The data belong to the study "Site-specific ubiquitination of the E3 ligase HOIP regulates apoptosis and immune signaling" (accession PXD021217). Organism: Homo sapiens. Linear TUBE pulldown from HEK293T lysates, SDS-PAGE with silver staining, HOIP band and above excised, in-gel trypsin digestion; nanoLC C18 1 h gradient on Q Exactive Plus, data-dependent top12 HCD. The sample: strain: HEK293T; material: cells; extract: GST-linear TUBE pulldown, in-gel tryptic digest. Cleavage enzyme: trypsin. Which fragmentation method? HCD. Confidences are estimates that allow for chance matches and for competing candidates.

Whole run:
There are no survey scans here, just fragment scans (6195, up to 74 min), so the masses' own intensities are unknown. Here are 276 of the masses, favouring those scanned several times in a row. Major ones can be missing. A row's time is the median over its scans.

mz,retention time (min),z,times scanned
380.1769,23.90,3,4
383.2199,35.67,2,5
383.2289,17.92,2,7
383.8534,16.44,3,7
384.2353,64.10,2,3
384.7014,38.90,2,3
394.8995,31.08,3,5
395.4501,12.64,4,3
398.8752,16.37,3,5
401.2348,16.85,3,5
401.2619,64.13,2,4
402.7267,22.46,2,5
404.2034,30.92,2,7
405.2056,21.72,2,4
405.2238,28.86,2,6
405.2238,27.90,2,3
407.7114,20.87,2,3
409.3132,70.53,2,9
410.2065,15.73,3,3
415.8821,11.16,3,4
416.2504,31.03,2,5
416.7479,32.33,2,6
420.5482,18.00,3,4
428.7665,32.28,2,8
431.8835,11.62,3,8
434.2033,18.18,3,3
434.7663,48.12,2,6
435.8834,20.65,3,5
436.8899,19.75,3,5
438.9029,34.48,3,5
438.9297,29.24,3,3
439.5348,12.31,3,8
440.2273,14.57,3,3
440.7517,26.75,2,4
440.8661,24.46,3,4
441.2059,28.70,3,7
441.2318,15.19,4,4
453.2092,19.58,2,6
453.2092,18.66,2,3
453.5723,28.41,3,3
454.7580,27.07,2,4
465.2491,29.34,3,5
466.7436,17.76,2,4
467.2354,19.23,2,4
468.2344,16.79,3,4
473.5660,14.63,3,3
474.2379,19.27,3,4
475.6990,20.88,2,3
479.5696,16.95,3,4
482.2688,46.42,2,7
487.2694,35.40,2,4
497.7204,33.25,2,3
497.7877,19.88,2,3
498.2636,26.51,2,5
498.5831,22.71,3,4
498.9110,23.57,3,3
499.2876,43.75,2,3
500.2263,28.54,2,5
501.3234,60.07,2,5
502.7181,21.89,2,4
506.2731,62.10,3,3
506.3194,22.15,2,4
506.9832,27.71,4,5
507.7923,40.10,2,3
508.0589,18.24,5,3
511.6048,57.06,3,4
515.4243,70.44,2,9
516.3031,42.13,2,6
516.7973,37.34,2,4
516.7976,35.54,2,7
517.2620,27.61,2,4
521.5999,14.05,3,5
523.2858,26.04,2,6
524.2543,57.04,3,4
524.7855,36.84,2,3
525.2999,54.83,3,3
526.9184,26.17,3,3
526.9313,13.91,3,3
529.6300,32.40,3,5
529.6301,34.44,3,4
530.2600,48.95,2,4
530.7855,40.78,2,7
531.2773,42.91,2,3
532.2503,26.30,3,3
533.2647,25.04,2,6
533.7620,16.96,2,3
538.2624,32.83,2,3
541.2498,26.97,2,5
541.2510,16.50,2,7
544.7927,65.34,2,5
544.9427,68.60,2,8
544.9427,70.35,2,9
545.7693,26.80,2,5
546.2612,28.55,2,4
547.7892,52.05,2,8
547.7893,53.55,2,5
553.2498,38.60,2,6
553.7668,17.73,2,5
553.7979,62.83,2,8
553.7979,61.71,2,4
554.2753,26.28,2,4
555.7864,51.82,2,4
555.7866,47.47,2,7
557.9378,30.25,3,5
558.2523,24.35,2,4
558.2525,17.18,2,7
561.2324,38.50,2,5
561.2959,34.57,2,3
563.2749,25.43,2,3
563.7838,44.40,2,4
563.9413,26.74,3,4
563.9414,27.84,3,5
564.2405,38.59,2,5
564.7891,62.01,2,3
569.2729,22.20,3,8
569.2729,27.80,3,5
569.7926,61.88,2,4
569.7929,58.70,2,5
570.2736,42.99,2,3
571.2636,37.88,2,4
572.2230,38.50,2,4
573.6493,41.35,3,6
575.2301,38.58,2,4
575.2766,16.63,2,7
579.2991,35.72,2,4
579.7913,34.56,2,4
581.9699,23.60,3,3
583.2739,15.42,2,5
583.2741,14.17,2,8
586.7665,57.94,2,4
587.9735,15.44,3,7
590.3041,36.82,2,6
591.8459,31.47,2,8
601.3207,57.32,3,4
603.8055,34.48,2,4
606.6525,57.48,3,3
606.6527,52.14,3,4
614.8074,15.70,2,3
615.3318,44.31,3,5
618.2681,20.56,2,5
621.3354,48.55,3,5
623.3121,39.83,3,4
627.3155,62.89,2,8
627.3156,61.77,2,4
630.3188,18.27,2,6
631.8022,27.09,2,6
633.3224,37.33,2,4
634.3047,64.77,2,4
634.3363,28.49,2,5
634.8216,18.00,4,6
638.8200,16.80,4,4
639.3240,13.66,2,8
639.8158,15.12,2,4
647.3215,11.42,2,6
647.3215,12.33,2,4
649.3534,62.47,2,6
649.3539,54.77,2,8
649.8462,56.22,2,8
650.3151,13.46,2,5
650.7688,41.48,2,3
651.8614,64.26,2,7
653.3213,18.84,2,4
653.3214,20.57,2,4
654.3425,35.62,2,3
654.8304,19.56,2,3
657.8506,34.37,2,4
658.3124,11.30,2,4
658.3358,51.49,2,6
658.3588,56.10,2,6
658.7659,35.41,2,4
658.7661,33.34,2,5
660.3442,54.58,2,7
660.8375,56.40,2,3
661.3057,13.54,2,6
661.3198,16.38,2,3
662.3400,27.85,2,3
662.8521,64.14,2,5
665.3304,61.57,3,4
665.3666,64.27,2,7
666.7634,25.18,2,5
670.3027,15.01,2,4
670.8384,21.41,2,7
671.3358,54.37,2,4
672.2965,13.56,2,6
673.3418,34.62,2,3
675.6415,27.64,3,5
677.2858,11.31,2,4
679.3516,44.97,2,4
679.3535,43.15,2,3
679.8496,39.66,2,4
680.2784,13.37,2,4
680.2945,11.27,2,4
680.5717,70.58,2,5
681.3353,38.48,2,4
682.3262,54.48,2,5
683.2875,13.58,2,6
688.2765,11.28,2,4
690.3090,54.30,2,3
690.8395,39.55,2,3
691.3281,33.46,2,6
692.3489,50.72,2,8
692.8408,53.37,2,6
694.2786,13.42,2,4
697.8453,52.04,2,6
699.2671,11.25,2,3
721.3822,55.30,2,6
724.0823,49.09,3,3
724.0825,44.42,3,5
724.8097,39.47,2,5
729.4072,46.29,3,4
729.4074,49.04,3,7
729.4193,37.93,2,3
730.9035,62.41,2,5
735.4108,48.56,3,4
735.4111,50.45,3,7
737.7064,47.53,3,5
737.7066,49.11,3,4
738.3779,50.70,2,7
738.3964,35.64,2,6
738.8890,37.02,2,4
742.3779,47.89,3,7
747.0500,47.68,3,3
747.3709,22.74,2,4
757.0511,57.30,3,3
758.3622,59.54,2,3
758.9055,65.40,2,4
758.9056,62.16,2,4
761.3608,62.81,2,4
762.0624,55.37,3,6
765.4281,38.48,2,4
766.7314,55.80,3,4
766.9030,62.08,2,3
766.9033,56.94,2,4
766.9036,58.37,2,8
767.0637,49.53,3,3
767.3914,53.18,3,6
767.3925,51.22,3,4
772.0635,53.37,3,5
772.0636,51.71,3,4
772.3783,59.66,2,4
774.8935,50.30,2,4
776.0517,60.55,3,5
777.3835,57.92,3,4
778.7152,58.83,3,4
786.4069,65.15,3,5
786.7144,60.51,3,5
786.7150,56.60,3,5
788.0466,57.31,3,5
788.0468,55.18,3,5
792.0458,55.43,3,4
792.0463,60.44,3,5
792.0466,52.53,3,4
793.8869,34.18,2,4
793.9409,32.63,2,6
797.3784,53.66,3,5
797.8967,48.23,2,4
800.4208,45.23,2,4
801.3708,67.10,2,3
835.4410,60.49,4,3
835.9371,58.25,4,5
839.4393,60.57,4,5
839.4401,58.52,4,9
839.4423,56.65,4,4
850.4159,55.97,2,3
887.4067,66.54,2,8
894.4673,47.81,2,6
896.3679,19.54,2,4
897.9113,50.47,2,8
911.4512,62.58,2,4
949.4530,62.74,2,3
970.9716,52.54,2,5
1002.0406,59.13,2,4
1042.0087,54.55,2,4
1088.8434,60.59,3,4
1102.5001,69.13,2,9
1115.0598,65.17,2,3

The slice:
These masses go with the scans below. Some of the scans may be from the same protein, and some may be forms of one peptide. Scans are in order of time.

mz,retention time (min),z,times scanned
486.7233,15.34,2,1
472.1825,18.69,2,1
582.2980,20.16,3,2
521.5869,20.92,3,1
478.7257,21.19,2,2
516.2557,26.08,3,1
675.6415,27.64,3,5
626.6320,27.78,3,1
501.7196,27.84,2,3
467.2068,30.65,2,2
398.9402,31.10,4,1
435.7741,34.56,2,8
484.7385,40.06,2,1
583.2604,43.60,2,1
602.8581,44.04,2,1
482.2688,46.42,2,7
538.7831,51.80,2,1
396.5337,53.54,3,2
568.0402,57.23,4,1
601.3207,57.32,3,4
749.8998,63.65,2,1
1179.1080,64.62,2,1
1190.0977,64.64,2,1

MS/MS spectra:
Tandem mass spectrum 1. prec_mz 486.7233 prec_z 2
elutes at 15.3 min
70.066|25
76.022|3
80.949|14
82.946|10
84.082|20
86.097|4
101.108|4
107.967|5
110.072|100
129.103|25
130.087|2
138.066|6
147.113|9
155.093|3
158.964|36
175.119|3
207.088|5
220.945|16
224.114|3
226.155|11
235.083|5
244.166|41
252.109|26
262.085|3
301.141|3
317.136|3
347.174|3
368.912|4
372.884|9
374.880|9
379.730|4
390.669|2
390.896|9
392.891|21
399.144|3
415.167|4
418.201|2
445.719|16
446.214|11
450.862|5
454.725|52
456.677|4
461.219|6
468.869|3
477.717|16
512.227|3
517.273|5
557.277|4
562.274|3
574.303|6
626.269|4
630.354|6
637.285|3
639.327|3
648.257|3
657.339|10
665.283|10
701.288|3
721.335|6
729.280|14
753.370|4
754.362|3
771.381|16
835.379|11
Peptide call: HNM[+15.9949]LGGCPK
Confidence: 90%
Next best: nothing close
Source protein: Glutathione S-transferase class-mu 26 kDa isozyme (P08515, Schistosoma japonicum)
Peak annotations:
immonium H 110.072
precursor-CH4SO^2 454.725
y2 244.166
b2 252.109
y1-H2O 129.103
immonium P 70.066
immonium K-NH3 84.082
y8-CH4SO 771.381
precursor-H2O^2 477.717
b7 729.280
y8 835.379
y2-H2O 226.155
b7-CH4SO 665.283
y7-CH4SO 657.339
y1 147.113
y5 461.219
y6 574.303
y7 721.335
b2-NH3 235.083
y6-NH3 557.277
immonium L/I 86.097
b6 626.269
immonium K 101.108
b4 512.227
y3 347.174
a2 224.114
a7 701.288
b3 399.144
internal-NM[+15.9949] 262.085
b6-CH4SO 562.274
y1-NH3 130.087

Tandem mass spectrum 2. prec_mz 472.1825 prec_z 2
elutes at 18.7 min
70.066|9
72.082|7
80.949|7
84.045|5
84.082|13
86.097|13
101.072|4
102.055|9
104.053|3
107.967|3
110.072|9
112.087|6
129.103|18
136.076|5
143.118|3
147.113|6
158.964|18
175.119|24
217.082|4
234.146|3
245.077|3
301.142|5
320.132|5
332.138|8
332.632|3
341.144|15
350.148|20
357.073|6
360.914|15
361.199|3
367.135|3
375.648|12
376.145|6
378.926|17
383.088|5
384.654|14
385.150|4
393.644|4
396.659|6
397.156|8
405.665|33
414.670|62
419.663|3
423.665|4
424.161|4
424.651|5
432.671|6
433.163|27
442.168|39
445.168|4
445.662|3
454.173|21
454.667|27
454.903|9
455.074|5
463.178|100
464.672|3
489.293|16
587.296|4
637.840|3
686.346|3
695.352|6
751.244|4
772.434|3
Peptide call: DEGDKWR, carrying a calcium ion in place of two protons (+37.947 Da) at an undetermined site
Confidence: 90%
Next best: nothing close
Source protein: Glutathione S-transferase class-mu 26 kDa isozyme (P08515, Schistosoma japonicum)
Peak annotations:
precursor-H2O^2 463.178
y6^2 414.670
y6-H2O^2 405.665
y1 175.119
y5^2 350.148
y3 489.293
y5-H2O^2 341.144
immonium K-NH3 84.082
immonium E 102.055
immonium R-NH3 112.087
immonium E-H2O 84.045
b4 455.074
a2 217.082
b6-H2O 751.244
b2 245.077
y2 361.199

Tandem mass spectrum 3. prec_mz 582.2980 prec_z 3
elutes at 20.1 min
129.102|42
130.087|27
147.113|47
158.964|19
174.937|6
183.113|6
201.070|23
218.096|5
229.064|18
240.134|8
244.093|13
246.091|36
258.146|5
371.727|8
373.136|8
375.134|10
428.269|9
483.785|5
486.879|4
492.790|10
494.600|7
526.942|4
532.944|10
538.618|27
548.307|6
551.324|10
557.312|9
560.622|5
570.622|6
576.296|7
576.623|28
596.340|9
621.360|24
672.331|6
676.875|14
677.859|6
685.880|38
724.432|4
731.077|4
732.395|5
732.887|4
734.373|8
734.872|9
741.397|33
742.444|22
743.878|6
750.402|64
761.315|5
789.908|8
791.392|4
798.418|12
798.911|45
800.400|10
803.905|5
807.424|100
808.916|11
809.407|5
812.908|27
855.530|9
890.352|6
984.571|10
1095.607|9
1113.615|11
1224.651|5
Peptide call: unknown

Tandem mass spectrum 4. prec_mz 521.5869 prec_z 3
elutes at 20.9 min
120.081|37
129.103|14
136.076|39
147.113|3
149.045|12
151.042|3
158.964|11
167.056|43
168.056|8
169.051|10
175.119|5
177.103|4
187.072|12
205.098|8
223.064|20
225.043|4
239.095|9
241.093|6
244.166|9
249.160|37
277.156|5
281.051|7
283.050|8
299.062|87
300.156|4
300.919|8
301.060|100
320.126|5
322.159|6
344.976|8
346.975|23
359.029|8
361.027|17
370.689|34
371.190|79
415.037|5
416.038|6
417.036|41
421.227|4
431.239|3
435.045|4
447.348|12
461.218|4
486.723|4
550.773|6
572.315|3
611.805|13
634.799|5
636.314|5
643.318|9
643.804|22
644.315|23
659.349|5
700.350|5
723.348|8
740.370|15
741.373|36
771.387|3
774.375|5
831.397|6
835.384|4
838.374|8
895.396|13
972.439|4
Compared with scan 1, this peptide measures about 590.31 Da heavier. Shared peaks include scan 1's y1, y2, y5 and y8.
Peptide call: YIADKHNM[+15.9949]LGGCPK
Confidence: 90%
Next best: nothing close
Source protein: Glutathione S-transferase class-mu 26 kDa isozyme (P08515, Schistosoma japonicum)
Peak annotations:
immonium Y 136.076
a2 249.160
y12^2 643.804
y1-H2O 129.103
y12-CH4SO^2 611.805
y2 244.166
y10^2 550.773
y12-H2O^2 634.799
b2 277.156
y13^2 700.350
y9^2 486.723
y5 461.218
y9 972.439
y8 835.384
y8-CH4SO 771.387
y1 147.113

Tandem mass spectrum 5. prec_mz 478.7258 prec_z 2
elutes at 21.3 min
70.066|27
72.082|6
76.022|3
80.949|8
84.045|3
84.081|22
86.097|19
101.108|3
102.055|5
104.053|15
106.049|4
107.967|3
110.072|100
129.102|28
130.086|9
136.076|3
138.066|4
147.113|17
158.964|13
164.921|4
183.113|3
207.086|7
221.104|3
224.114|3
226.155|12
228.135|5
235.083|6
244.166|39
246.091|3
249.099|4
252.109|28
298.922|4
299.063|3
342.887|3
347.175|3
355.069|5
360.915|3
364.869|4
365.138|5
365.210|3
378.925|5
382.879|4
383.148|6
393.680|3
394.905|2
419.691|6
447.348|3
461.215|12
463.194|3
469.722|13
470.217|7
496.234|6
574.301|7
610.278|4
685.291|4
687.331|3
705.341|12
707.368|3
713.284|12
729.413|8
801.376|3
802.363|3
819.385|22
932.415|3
Against scan 1, this peptide measures about 16.00 Da lighter. Shared peaks include scan 1's b2, y1, y2, y3, y5 and y6. Moved by the same mass: that scan's b3 to 383.148, b4 to 496.234, b6 to 610.278, b7 to 713.284, y7 to 705.341.
Peptide call: HNMLGGCPK
Confidence: 90%
Next best: nothing close
Source protein: Glutathione S-transferase class-mu 26 kDa isozyme (P08515, Schistosoma japonicum)
Peak annotations:
immonium H 110.072
y2 244.166
b2 252.109
y1-H2O 129.102
immonium P 70.066
immonium K-NH3 84.081
y8 819.385
immonium L/I 86.097
y1 147.113
immonium M 104.053
precursor-H2O^2 469.722
y2-H2O 226.155
y7 705.341
b7 713.284
y5 461.215
y1-NH3 130.086
y6 574.301
precursor-NH3^2 470.217
b2-NH3 235.083
b3 383.148
b4 496.234
b3-H2O 365.138
internal-LGG 228.135
b6 610.278
a7 685.291
y3 347.175
y8-NH3 802.363
internal-NM 246.091
a2 224.114
immonium K 101.108

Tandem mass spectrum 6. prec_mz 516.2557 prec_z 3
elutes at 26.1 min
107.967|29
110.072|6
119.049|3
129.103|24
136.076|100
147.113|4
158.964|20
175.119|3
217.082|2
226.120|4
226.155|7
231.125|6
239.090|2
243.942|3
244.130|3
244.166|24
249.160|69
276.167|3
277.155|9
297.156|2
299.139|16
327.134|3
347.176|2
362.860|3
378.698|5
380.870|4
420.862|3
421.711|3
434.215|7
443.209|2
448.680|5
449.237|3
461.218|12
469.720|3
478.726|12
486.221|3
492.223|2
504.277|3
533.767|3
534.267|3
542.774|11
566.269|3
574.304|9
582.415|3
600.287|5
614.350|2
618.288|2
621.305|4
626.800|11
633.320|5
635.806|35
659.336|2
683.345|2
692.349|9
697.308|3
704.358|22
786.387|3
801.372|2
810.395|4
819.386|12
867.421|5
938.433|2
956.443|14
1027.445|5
Relative to scan 4, the neutral mass is about 15.99 Da lighter. The peaks in common include scan 4's b2, y1, y2 and y5. Moved by the same mass, divided by the ion's charge: that scan's y8 to 819.386, y9 to 956.443, y9^2 to 478.726, y10^2 to 542.774, y12^2 to 635.806.
Peptide call: YIADKHNMLGGCPK
Confidence: 90%
Next best: nothing close
Source protein: Glutathione S-transferase class-mu 26 kDa isozyme (P08515, Schistosoma japonicum)
Peak annotations:
immonium Y 136.076
a2 249.160
y12^2 635.806
y2 244.166
y1-H2O 129.103
y9 956.443
y8 819.386
y5 461.218
y9^2 478.726
y10^2 542.774
y12-H2O^2 626.800
b2 277.155
y13^2 692.349
y6 574.304
y2-H2O 226.155
immonium H 110.072
y11^2 600.287
y1 147.113
b7^2 421.711
internal-DK 244.130
y13-H2O^2 683.345
y3 347.176

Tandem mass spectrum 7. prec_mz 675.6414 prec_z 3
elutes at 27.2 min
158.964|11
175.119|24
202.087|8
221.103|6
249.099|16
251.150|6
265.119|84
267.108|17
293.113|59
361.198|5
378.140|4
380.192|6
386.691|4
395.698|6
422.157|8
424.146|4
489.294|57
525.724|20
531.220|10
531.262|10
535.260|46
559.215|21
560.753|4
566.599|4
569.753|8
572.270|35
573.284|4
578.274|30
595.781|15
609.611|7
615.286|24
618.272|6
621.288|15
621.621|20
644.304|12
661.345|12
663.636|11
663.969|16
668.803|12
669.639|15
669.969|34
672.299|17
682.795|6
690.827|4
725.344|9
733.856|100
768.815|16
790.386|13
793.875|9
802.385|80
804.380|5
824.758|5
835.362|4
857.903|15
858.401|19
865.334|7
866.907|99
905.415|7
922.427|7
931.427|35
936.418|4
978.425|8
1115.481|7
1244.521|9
Relative to scan 2, this peptide measures about 1081.55 Da heavier. Shared peaks include scan 2's y1, y2 and y3.
Peptide call: YEEHLYERDEGDKWR
Confidence: 99%
Next best: nothing close
Source protein: Glutathione S-transferase class-mu 26 kDa isozyme (P08515, Schistosoma japonicum)
Peak annotations:
y11^2 733.856
y13^2 866.907
a2 265.119
y12^2 802.385
b2 293.113
y3 489.294
y12^3 535.260
y14^2 931.427
precursor-NH3^3 669.969
y13^3 578.274
y1 175.119
b4 559.215
y14^3+i 621.621
y13-NH3^2 858.401
b5 672.299
internal-EH 267.108
b12^2 768.815
internal-EH-H2O 249.099
y9^2 595.781
y14^3 621.288
precursor-H2O^3 669.639
y13-H2O^2 857.903
y6 790.386
a5 644.304
y5 661.345
y10-NH3^2 668.803
y8^2 531.262
a4 531.220
y11-NH3^2 725.344
y12-NH3^2 793.875
b3 422.157
y7 905.415
y14-H2O^2 922.427
b10^2 682.795
b9^2 618.272
internal-HL 251.150
internal-EHL 380.192
y6^2 395.698
y2 361.198
y6-H2O^2 386.691
b8^2 560.753
b6 835.362

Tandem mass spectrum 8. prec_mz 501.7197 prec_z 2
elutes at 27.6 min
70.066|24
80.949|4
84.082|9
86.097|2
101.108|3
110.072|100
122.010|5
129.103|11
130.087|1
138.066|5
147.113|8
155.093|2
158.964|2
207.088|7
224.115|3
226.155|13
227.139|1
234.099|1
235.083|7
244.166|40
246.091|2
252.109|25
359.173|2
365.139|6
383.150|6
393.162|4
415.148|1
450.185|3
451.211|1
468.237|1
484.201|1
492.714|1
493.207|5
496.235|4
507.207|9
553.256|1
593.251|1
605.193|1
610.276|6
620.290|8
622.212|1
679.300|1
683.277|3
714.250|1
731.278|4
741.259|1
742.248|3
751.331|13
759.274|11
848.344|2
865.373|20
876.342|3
Against scan 5, the neutral mass is about 45.99 Da heavier. The peaks in common include scan 5's b2, b3, b4, b6, y1 and y2. Moved by the same mass: scan 5's b7 to 759.274, y3 to 393.162, y5 to 507.207, y6 to 620.290, y7 to 751.331.
Peptide call: HNMLGGC[+45.9877]PK
Confidence: 90%
Next best: nothing close
Source protein: Glutathione S-transferase class-mu 26 kDa isozyme (P08515, Schistosoma japonicum)
Peak annotations:
immonium H 110.072
y2 244.166
b2 252.109
immonium P 70.066
y8 865.373
y7 751.331
y2-H2O 226.155
b7 759.274
y1-H2O 129.103
y5 507.207
immonium K-NH3 84.082
y6 620.290
y1 147.113
b2-NH3 235.083
b3-H2O 365.139
b3 383.150
b6 610.276
precursor-NH3^2 493.207
b4 496.235
y3 393.162
a7 731.278
b7-NH3 742.248
a2 224.115
y4 450.185
immonium K 101.108
internal-NM 246.091
y8-NH3 848.344
immonium L/I 86.097
internal-NML 359.173
a4 468.237
b6-NH3 593.251
precursor-H2O^2 492.714
b5 553.256
y1-NH3 130.087
b7-H2O 741.259
y2-NH3 227.139
b2-H2O 234.099

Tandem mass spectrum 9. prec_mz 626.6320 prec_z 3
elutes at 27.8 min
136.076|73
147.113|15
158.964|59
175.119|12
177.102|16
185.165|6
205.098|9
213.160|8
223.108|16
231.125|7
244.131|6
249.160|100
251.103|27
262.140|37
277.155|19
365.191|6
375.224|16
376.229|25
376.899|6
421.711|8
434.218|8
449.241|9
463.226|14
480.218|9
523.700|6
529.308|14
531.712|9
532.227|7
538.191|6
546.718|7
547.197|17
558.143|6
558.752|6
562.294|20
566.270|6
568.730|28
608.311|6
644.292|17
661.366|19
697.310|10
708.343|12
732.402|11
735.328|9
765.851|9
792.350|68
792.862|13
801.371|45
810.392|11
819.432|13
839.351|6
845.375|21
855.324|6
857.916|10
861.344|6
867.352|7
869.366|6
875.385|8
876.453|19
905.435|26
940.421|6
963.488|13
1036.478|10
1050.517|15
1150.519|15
Compared with scan 6, the neutral mass is about 331.13 Da heavier. The peaks in common include that scan's b2 and b7^2. Moved by the same mass, divided by the ion's charge: scan 6's y5 to 792.350 (y7 here), y6 to 905.435 (y8 here), y8 to 1150.519 (y10 here), y9^2 to 644.292 (y11^2 here), y10^2 to 708.343 (y12^2 here).
Peptide call: YIADKHNMLGGC[+45.9877]PKER
Confidence: 90%
Next best: nothing close
Source protein: Glutathione S-transferase class-mu 26 kDa isozyme (P08515, Schistosoma japonicum)
Peak annotations:
a2 249.160
immonium Y 136.076
y7 792.350
y14^2 801.371
y8 905.435
b2 277.155
y11^2 644.292
y10 1150.519
y4 529.308
y14-NH3^2 792.862
y12^2 708.343
y1 175.119
y15^2 857.916
y9 1036.478
y13^2 765.851
y6 735.328
b7^2 421.711
internal-DK 244.131

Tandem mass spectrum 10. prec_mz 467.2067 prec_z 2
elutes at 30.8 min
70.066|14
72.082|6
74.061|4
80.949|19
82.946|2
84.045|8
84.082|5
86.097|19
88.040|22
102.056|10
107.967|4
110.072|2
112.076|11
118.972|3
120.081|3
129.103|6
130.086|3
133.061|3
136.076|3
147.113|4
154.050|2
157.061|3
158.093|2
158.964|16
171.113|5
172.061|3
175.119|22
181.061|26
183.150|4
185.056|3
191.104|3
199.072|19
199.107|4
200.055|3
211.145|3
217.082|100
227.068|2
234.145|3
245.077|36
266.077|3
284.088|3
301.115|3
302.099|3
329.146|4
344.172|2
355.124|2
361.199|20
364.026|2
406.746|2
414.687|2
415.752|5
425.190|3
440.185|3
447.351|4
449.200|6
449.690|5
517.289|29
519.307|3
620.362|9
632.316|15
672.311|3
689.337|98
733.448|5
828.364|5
Compared with scan 2, the neutral mass is about 9.95 Da lighter. Recurring here: scan 2's b2, y1 and y2.
Peptide call: DEGDK(fo)WR
Confidence: 90%
Next best: nothing close
Source protein: Glutathione S-transferase class-mu 26 kDa isozyme (P08515, Schistosoma japonicum)
Peak annotations:
a2 217.082
y5 689.337
b2 245.077
y3 517.289
y1 175.119
a1 88.040
y2 361.199
y4 632.316
immonium E 102.056
immonium E-H2O 84.045
internal-GDK(fo) 329.146
b3-H2O 284.088
b3 302.099
y5-NH3 672.311
b2-H2O 227.068
y1-NH3 158.093
y2-NH3 344.172

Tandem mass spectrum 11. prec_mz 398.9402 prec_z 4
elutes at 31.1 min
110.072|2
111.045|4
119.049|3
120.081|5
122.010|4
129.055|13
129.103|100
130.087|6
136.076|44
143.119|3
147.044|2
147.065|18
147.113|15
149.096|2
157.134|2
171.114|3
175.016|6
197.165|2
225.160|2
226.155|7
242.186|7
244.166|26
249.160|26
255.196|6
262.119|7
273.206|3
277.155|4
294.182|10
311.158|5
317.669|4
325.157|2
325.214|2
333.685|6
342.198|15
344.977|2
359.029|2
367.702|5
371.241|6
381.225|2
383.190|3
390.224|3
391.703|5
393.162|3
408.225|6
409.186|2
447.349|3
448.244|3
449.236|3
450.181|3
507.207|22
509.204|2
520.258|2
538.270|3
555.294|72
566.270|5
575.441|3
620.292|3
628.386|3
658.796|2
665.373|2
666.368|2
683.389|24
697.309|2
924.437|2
Compared with scan 6, the neutral mass is about 45.99 Da heavier. Recurring here: scan 6's b2, y1 and y2. Moved by the same mass, divided by the ion's charge: scan 6's y3 to 393.162, y5 to 507.207, y6 to 620.292, y12^2 to 658.796.
Peptide call: YIADKHNMLGGC[+45.9877]PK
Confidence: 90%
Next best: nothing close
Source protein: Glutathione S-transferase class-mu 26 kDa isozyme (P08515, Schistosoma japonicum)
Peak annotations:
y1-H2O 129.103
immonium Y 136.076
y2 244.166
a2 249.160
y5 507.207
y1 147.113
y2-H2O 226.155
y1-NH3 130.087
b2 277.155
y6 620.292
y3 393.162
y4 450.181
immonium H 110.072
b8^3 325.157
y12^2 658.796

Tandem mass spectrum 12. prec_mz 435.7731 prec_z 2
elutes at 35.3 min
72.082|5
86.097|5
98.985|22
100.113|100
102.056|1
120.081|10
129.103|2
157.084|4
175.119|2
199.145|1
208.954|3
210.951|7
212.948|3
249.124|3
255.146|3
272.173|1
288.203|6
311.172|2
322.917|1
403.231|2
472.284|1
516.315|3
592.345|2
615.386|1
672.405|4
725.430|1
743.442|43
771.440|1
Peptide call: unassigned

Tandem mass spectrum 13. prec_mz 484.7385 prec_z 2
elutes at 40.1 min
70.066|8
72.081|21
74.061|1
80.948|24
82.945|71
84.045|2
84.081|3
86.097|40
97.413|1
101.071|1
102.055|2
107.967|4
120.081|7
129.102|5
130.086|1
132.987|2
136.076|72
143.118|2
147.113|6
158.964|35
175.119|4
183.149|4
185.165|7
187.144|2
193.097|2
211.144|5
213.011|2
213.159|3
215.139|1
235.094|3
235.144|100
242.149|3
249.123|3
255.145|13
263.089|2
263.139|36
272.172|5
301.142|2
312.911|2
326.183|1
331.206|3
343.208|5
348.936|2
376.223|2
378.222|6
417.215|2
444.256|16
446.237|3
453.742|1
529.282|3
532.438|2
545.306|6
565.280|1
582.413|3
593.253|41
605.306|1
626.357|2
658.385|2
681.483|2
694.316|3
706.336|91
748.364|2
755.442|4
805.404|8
Peptide call: YVLC[+45.9877]TAPR
Confidence: 90%
Next best: nothing close
Source protein: DNA replication licensing factor MCM3 (MCM3, P25205)
Peak annotations:
a2 235.144
y6 706.336
immonium Y 136.076
y5 593.253
immonium L/I 86.097
b2 263.139
immonium V 72.081
y4 444.256
y2-NH3 255.145
y7 805.404
immonium P 70.066
internal-VL-CO 185.165
y2 272.172
y3 343.208
y1 175.119
internal-LC[+45.9877]-CO 235.094
internal-VL 213.159
b3 376.223
internal-LC[+45.9877] 263.089
immonium T 74.061
y3-NH3 326.183

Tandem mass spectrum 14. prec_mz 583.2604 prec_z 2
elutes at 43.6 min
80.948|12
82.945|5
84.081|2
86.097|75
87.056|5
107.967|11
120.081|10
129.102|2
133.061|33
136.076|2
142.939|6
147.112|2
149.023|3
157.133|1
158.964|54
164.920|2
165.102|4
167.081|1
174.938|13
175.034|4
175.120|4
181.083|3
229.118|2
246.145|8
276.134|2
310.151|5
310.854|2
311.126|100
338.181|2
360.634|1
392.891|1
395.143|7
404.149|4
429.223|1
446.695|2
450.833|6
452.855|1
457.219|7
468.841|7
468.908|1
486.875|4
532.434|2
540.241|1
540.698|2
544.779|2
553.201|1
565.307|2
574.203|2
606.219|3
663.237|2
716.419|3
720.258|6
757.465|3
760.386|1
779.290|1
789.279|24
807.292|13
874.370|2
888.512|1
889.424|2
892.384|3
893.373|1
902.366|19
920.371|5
Peptide call: none found

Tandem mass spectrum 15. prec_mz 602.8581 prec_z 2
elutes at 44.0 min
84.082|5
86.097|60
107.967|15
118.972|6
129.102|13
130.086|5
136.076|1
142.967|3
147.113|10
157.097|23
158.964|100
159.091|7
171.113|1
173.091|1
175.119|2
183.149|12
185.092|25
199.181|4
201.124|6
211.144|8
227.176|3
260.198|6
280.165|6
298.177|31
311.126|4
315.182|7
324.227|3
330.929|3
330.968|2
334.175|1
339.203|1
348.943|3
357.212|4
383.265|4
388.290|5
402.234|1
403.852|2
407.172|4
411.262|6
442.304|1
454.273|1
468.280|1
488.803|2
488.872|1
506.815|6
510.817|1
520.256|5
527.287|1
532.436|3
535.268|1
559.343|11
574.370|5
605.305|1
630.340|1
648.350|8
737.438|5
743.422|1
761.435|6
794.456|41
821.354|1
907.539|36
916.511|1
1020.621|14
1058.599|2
Peptide call: SPILGYWKIK
Confidence: 99%
Next best: nothing close
Source protein: Glutathione S-transferase class-mu 26 kDa isozyme (P08515, Schistosoma japonicum)
Peak annotations:
immonium L/I 86.097
y6 794.456
y7 907.539
b3 298.177
b2 185.092
a2 157.097
y8 1020.621
y1-H2O 129.102
internal-PI-CO 183.149
y9^2 559.343
y1 147.113
internal-PI 211.144
internal-WK 315.182
immonium W 159.091
b4 411.262
b3-H2O 280.165
y2 260.198
y1-NH3 130.086
y5 737.438
y3 388.290
y4 574.370
internal-LGYW 520.256
immonium K-NH3 84.082
internal-IL-CO 199.181
a4 383.265
internal-GYW 407.172
internal-PIL 324.227
internal-IL 227.176
b9 1058.599
internal-GYWK 535.268
immonium Y 136.076
internal-LGY 334.175
y8^2 510.817
internal-LG 171.113
b5 468.280
y7^2 454.273

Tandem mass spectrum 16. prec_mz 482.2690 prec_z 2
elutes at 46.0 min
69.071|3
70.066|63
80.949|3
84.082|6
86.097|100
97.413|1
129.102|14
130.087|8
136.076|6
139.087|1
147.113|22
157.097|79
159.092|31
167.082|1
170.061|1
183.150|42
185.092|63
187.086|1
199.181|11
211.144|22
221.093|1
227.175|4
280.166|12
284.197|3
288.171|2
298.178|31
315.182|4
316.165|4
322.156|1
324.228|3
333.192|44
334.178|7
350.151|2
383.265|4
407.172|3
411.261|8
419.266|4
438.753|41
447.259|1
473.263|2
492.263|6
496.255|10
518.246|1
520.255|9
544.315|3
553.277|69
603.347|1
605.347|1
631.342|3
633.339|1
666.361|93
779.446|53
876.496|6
Relative to scan 15, this peptide measures about 241.18 Da lighter. The peaks in common include that scan's b2, b3, b4 and y1. Shifted by that mass: that scan's y4 to 333.192 (y2 here), y5 to 496.255 (y3 here), y6 to 553.277 (y4 here), y7 to 666.361 (y5 here), y8 to 779.446 (y6 here).
Peptide call: SPILGYWK
Confidence: 99%
Next best: nothing close
Source protein: Glutathione S-transferase class-mu 26 kDa isozyme (P08515, Schistosoma japonicum)
Peak annotations:
immonium L/I 86.097
y5 666.361
a2 157.097
y4 553.277
b2 185.092
immonium P 70.066
y6 779.446
y2 333.192
internal-PI-CO 183.150
y7^2 438.753
b3 298.178
immonium W 159.092
internal-PI 211.144
y1 147.113
y1-H2O 129.102
b3-H2O 280.166
internal-IL-CO 199.181
y3 496.255
internal-LGYW 520.255
b4 411.261
y1-NH3 130.087
internal-LGY 334.178
immonium Y 136.076
immonium K-NH3 84.082
y7 876.496
a4 383.265
internal-IL 227.175
y2-NH3 316.165
y2-H2O 315.182
internal-GYW 407.172
internal-PIL 324.228
internal-ILG 284.197
b6 631.342
internal-PILGY 544.315
precursor-H2O^2 473.263
internal-YW 350.151
internal-ILGY 447.259
internal-YW-CO 322.156
a6 603.347
internal-GY 221.093
b2-H2O 167.082

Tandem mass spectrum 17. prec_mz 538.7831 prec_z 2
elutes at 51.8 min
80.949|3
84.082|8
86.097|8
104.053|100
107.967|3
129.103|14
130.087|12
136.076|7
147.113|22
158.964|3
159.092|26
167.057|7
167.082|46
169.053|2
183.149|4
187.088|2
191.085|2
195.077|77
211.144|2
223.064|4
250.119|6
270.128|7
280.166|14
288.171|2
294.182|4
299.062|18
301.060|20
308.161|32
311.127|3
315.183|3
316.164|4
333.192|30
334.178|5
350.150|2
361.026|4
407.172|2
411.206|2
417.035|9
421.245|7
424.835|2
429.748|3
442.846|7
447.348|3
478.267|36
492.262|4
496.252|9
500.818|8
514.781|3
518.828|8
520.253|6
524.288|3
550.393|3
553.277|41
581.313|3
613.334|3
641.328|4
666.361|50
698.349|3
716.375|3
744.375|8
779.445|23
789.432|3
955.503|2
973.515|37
Against scan 16, this peptide measures about 113.03 Da heavier. The peaks in common include scan 16's y1, y2, y3, y4, y5 and y6. Moved by the same mass: that scan's b3 to 411.206 (b4 here), b4 to 524.288 (b5 here), b6 to 744.375 (b7 here).
Peptide call: MS(-h2o)PILGYWK
Confidence: 70%
Next best: none of these (30%)
Source protein: Glutathione S-transferase class-mu 26 kDa isozyme (P08515, Schistosoma japonicum), if the peptide is right
Peak annotations:
immonium M 104.053
y5 666.361
internal-S(-h2o)P 167.082
y4 553.277
y2 333.192
immonium W 159.092
y6 779.445
y1 147.113
internal-S(-h2o)PI 280.166
y1-H2O 129.103
y1-NH3 130.087
y3 496.252
immonium K-NH3 84.082
b7 744.375
immonium L/I 86.097
immonium Y 136.076
a3 270.128
internal-LGYW 520.253
internal-LGY 334.178
internal-PI-CO 183.149
y2-NH3 316.164
b5 524.288
b6 581.313
a7 716.375
y2-H2O 315.183
internal-YW 350.150
b4 411.206
internal-PI 211.144
internal-GYW 407.172

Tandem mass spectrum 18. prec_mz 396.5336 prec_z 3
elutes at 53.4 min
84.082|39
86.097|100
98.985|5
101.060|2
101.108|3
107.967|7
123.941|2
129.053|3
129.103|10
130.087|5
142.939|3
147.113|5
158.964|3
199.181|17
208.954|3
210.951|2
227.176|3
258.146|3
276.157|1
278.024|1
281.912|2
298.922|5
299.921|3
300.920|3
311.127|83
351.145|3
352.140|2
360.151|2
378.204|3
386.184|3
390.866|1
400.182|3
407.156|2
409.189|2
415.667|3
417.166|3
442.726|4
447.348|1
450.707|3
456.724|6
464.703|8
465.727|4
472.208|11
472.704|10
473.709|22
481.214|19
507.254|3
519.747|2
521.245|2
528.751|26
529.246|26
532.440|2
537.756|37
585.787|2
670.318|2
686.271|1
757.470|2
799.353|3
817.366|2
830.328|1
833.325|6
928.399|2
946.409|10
Peptide call: not identified

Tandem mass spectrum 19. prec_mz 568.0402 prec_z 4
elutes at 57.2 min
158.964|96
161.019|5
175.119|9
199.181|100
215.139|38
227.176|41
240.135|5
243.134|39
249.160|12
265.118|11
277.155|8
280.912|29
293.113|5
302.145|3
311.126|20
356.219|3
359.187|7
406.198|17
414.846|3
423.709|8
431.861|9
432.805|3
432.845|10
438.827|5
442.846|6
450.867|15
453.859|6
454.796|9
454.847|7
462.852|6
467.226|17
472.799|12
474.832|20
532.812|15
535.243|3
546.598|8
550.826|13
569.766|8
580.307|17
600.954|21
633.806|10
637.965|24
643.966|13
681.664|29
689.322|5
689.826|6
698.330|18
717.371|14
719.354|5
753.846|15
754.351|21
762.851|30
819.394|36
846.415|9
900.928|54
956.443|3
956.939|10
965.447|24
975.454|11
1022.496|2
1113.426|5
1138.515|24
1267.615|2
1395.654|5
Peptide call: LLLEYLEEKYEEHLYER
Confidence: 99%
Next best: nothing close
Source protein: Glutathione S-transferase class-mu 26 kDa isozyme (P08515, Schistosoma japonicum)
Peak annotations:
a2 199.181
y13^2 900.928
b2 227.176
internal-LE 243.134
internal-LE-CO 215.139
y12^2 819.394
y11^2 762.851
y15^3 681.664
y14^2 965.447
y8 1138.515
y11-H2O^2+i 754.351
y13^3 600.954
y10^2 698.330
internal-LEY 406.198
y4 580.307
y3 467.226
y11-H2O^2 753.846
y5 717.371
y14^3 643.966
internal-YL-CO 249.160
y7 975.454
internal-EY-CO 265.118
y9^2 633.806
y14-NH3^2 956.939
y1 175.119
y6 846.415
y6^2 423.709
internal-YL 277.155
y12^3 546.598
y8^2 569.766
y5^2 359.187
y10-NH3^2 689.826
y10 1395.654
y16^3 719.354
internal-EY 293.113
y10-H2O^2 689.322
internal-EYLE 535.243
internal-LLE 356.219
y14-H2O^2 956.443

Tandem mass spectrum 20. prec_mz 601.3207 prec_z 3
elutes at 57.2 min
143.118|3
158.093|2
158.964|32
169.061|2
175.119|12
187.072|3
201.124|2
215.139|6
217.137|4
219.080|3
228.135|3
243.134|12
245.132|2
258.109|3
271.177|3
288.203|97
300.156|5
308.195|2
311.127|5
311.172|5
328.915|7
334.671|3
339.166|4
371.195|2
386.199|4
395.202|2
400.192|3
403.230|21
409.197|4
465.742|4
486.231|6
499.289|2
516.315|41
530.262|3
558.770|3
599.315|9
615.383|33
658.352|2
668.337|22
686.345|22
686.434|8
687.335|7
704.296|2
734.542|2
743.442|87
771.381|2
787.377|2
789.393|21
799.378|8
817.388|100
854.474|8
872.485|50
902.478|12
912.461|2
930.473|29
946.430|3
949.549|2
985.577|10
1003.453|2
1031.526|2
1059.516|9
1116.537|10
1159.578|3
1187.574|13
Peptide call: ERAEISMLEGAVLDIR
Confidence: 99%
Next best: nothing close
Source protein: Glutathione S-transferase class-mu 26 kDa isozyme (P08515, Schistosoma japonicum)
Peak annotations:
b7 817.388
y2 288.203
y7 743.442
y8 872.485
y4 516.315
y5 615.383
b8 930.473
b6-H2O 668.337
b6 686.345
a7 789.393
y3 403.230
b11 1187.574
internal-EI 243.134
y1 175.119
a8 902.478
b10 1116.537
y9 985.577
b5 599.315
b9 1059.516
b7-H2O 799.378
y8-H2O 854.474
b4 486.231
internal-EI-CO 215.139
internal-LEG 300.156
internal-ML-CO 217.137
b7^2 409.197
b8^2 465.742
b7-H2O^2 400.192
a11 1159.578
y2-NH3 271.177
internal-EG 187.072
b10^2 558.770
internal-GAV 228.135
b9^2 530.262
b6-H2O^2 334.671
internal-SM 219.080
internal-EGA 258.109
a9 1031.526
b8-H2O 912.461
y5^2 308.195
internal-IS 201.124
a6 658.352
internal-ML 245.132
y1-NH3 158.093
internal-LEGA 371.195
internal-EG-H2O 169.061
y4-NH3 499.289

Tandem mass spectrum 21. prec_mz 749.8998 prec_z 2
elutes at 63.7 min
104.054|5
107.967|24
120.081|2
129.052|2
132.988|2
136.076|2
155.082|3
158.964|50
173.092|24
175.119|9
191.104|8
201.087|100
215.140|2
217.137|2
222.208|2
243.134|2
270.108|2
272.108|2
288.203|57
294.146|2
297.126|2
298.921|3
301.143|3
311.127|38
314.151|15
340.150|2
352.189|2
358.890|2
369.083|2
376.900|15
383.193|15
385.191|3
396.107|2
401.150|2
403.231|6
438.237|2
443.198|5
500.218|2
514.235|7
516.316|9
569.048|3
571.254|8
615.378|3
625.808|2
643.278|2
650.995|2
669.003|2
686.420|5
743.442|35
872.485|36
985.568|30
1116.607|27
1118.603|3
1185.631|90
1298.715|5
Compared with scan 20, this peptide measures about 303.16 Da lighter. Shared peaks include scan 20's y1, y2, y3, y4, y5, y7, y8 and y9. Shifted by that mass: scan 20's b6 to 383.193 (b4 here), b7 to 514.235 (b5 here).
Peptide call: AEIS(-h2o)MLEGAVLDIR
Confidence: 90%
Next best: nothing close
Source protein: Glutathione S-transferase class-mu 26 kDa isozyme (P08515, Schistosoma japonicum)
Peak annotations:
b2 201.087
y11 1185.631
y2 288.203
y8 872.485
y7 743.442
y9 985.568
y10 1116.607
a2 173.092
internal-IS(-h2o)M 314.151
b4 383.193
y1 175.119
y4 516.316
b5 514.235
y3 403.231
y6 686.420
internal-EIS(-h2o)M 443.198
y12 1298.715
immonium M 104.054
y5 615.378
internal-EI-CO 215.140
internal-EI 243.134

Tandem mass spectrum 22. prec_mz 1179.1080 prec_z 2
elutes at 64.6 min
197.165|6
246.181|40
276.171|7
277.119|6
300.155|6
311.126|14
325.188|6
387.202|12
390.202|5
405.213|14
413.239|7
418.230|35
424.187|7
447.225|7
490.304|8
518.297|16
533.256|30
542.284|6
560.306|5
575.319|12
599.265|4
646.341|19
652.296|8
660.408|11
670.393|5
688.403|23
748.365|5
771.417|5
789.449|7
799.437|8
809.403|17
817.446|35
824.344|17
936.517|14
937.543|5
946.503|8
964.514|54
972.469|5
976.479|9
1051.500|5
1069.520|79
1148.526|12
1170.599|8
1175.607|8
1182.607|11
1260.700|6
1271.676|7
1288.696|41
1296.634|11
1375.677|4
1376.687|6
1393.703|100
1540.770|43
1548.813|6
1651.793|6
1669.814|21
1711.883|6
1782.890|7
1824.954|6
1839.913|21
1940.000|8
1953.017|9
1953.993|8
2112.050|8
Peptide call: KFELGLEFPNLPYYIDGDVK
Confidence: 99%
Next best: nothing close
Source protein: Glutathione S-transferase class-mu 26 kDa isozyme (P08515, Schistosoma japonicum)
Peak annotations:
y12 1393.703
y9 1069.520
b8 964.514
y13 1540.770
b11 1288.696
y2 246.181
b7 817.446
y4 418.230
y5 533.256
b6 688.403
y14 1669.814
y16 1839.913
y6 646.341
y7 809.403
b4 518.297
b3 405.213
a8 936.517
b3-H2O 387.202
b5 575.319
y10 1182.607
a6 660.408
y17 1953.017
b18 2112.050
b16 1940.000
precursor-NH3^2 1170.599
internal-PYYID 652.296
b10 1175.607
b8-H2O 946.503
a4 490.304
b7-H2O 799.437
y15 1782.890
b2 276.171
internal-ELGL 413.239
a7 789.449
internal-PYY 424.187
b11-NH3 1271.676
internal-FELG 447.225
internal-ELG 300.155
y12-NH3 1376.687
b15 1824.954
b14 1711.883
y14-H2O 1651.793
b13 1548.813
internal-FE 277.119
a11 1260.700
internal-PNL 325.188
y9-H2O 1051.500
internal-PNLPYY 748.365
y8 972.469
b6-H2O 670.393
internal-FEL 390.202
y12-H2O 1375.677

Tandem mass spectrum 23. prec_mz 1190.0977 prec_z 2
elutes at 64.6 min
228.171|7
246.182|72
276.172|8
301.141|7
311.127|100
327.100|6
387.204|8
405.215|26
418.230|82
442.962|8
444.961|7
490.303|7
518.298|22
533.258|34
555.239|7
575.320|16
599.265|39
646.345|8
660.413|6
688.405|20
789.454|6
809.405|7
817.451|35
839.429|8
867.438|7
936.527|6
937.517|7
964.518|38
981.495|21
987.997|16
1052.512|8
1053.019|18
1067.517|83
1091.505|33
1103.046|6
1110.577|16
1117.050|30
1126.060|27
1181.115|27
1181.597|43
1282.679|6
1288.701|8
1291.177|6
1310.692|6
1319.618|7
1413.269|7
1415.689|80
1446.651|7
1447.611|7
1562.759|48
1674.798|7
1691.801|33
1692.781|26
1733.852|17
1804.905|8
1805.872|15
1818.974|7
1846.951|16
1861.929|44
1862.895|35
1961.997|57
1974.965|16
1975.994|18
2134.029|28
Peptide call: no confident match

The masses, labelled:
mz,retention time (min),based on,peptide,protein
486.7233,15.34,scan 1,HNM[+15.9949]LGGCPK,Glutathione S-transferase class-mu 26 kDa isozyme (P08515)
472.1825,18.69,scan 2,"DEGDKWR plus a calcium ion in place of two protons (+37.947 Da), site not determined",Glutathione S-transferase class-mu 26 kDa isozyme (P08515)
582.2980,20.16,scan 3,no label,-
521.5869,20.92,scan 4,YIADKHNM[+15.9949]LGGCPK,Glutathione S-transferase class-mu 26 kDa isozyme (P08515)
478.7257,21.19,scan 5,HNMLGGCPK,Glutathione S-transferase class-mu 26 kDa isozyme (P08515)
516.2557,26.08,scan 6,YIADKHNMLGGCPK,Glutathione S-transferase class-mu 26 kDa isozyme (P08515)
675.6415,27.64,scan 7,YEEHLYERDEGDKWR,Glutathione S-transferase class-mu 26 kDa isozyme (P08515)
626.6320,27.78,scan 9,YIADKHNMLGGC[+45.9877]PKER,Glutathione S-transferase class-mu 26 kDa isozyme (P08515)
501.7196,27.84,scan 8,HNMLGGC[+45.9877]PK,Glutathione S-transferase class-mu 26 kDa isozyme (P08515)
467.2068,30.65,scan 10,DEGDK(fo)WR,Glutathione S-transferase class-mu 26 kDa isozyme (P08515)
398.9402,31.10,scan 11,YIADKHNMLGGC[+45.9877]PK,Glutathione S-transferase class-mu 26 kDa isozyme (P08515)
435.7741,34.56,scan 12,no label,-
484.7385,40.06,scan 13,YVLC[+45.9877]TAPR,MCM3
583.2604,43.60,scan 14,no label,-
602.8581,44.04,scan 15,SPILGYWKIK,Glutathione S-transferase class-mu 26 kDa isozyme (P08515)
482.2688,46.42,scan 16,SPILGYWK,Glutathione S-transferase class-mu 26 kDa isozyme (P08515)
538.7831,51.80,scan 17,MS(-h2o)PILGYWK (uncertain),"Glutathione S-transferase class-mu 26 kDa isozyme (P08515), if the peptide is right"
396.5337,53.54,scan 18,no label,-
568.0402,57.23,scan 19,LLLEYLEEKYEEHLYER,Glutathione S-transferase class-mu 26 kDa isozyme (P08515)
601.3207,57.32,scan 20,ERAEISMLEGAVLDIR,Glutathione S-transferase class-mu 26 kDa isozyme (P08515)
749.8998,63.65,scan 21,AEIS(-h2o)MLEGAVLDIR,Glutathione S-transferase class-mu 26 kDa isozyme (P08515)
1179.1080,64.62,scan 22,KFELGLEFPNLPYYIDGDVK,Glutathione S-transferase class-mu 26 kDa isozyme (P08515)
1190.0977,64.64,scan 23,no label,-

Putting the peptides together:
- Scans 1, 2, 4, 5, 6, 7, 8, 9, 10, 11, 15, 16, 19, 20, 21 and 22: 11 peptides of Glutathione S-transferase class-mu 26 kDa isozyme (P08515, Schistosoma japonicum). These scans cover residues 2-11, 19-42, 45-64 and 74-103 of its 218 residues. Scan 17 may belong here too.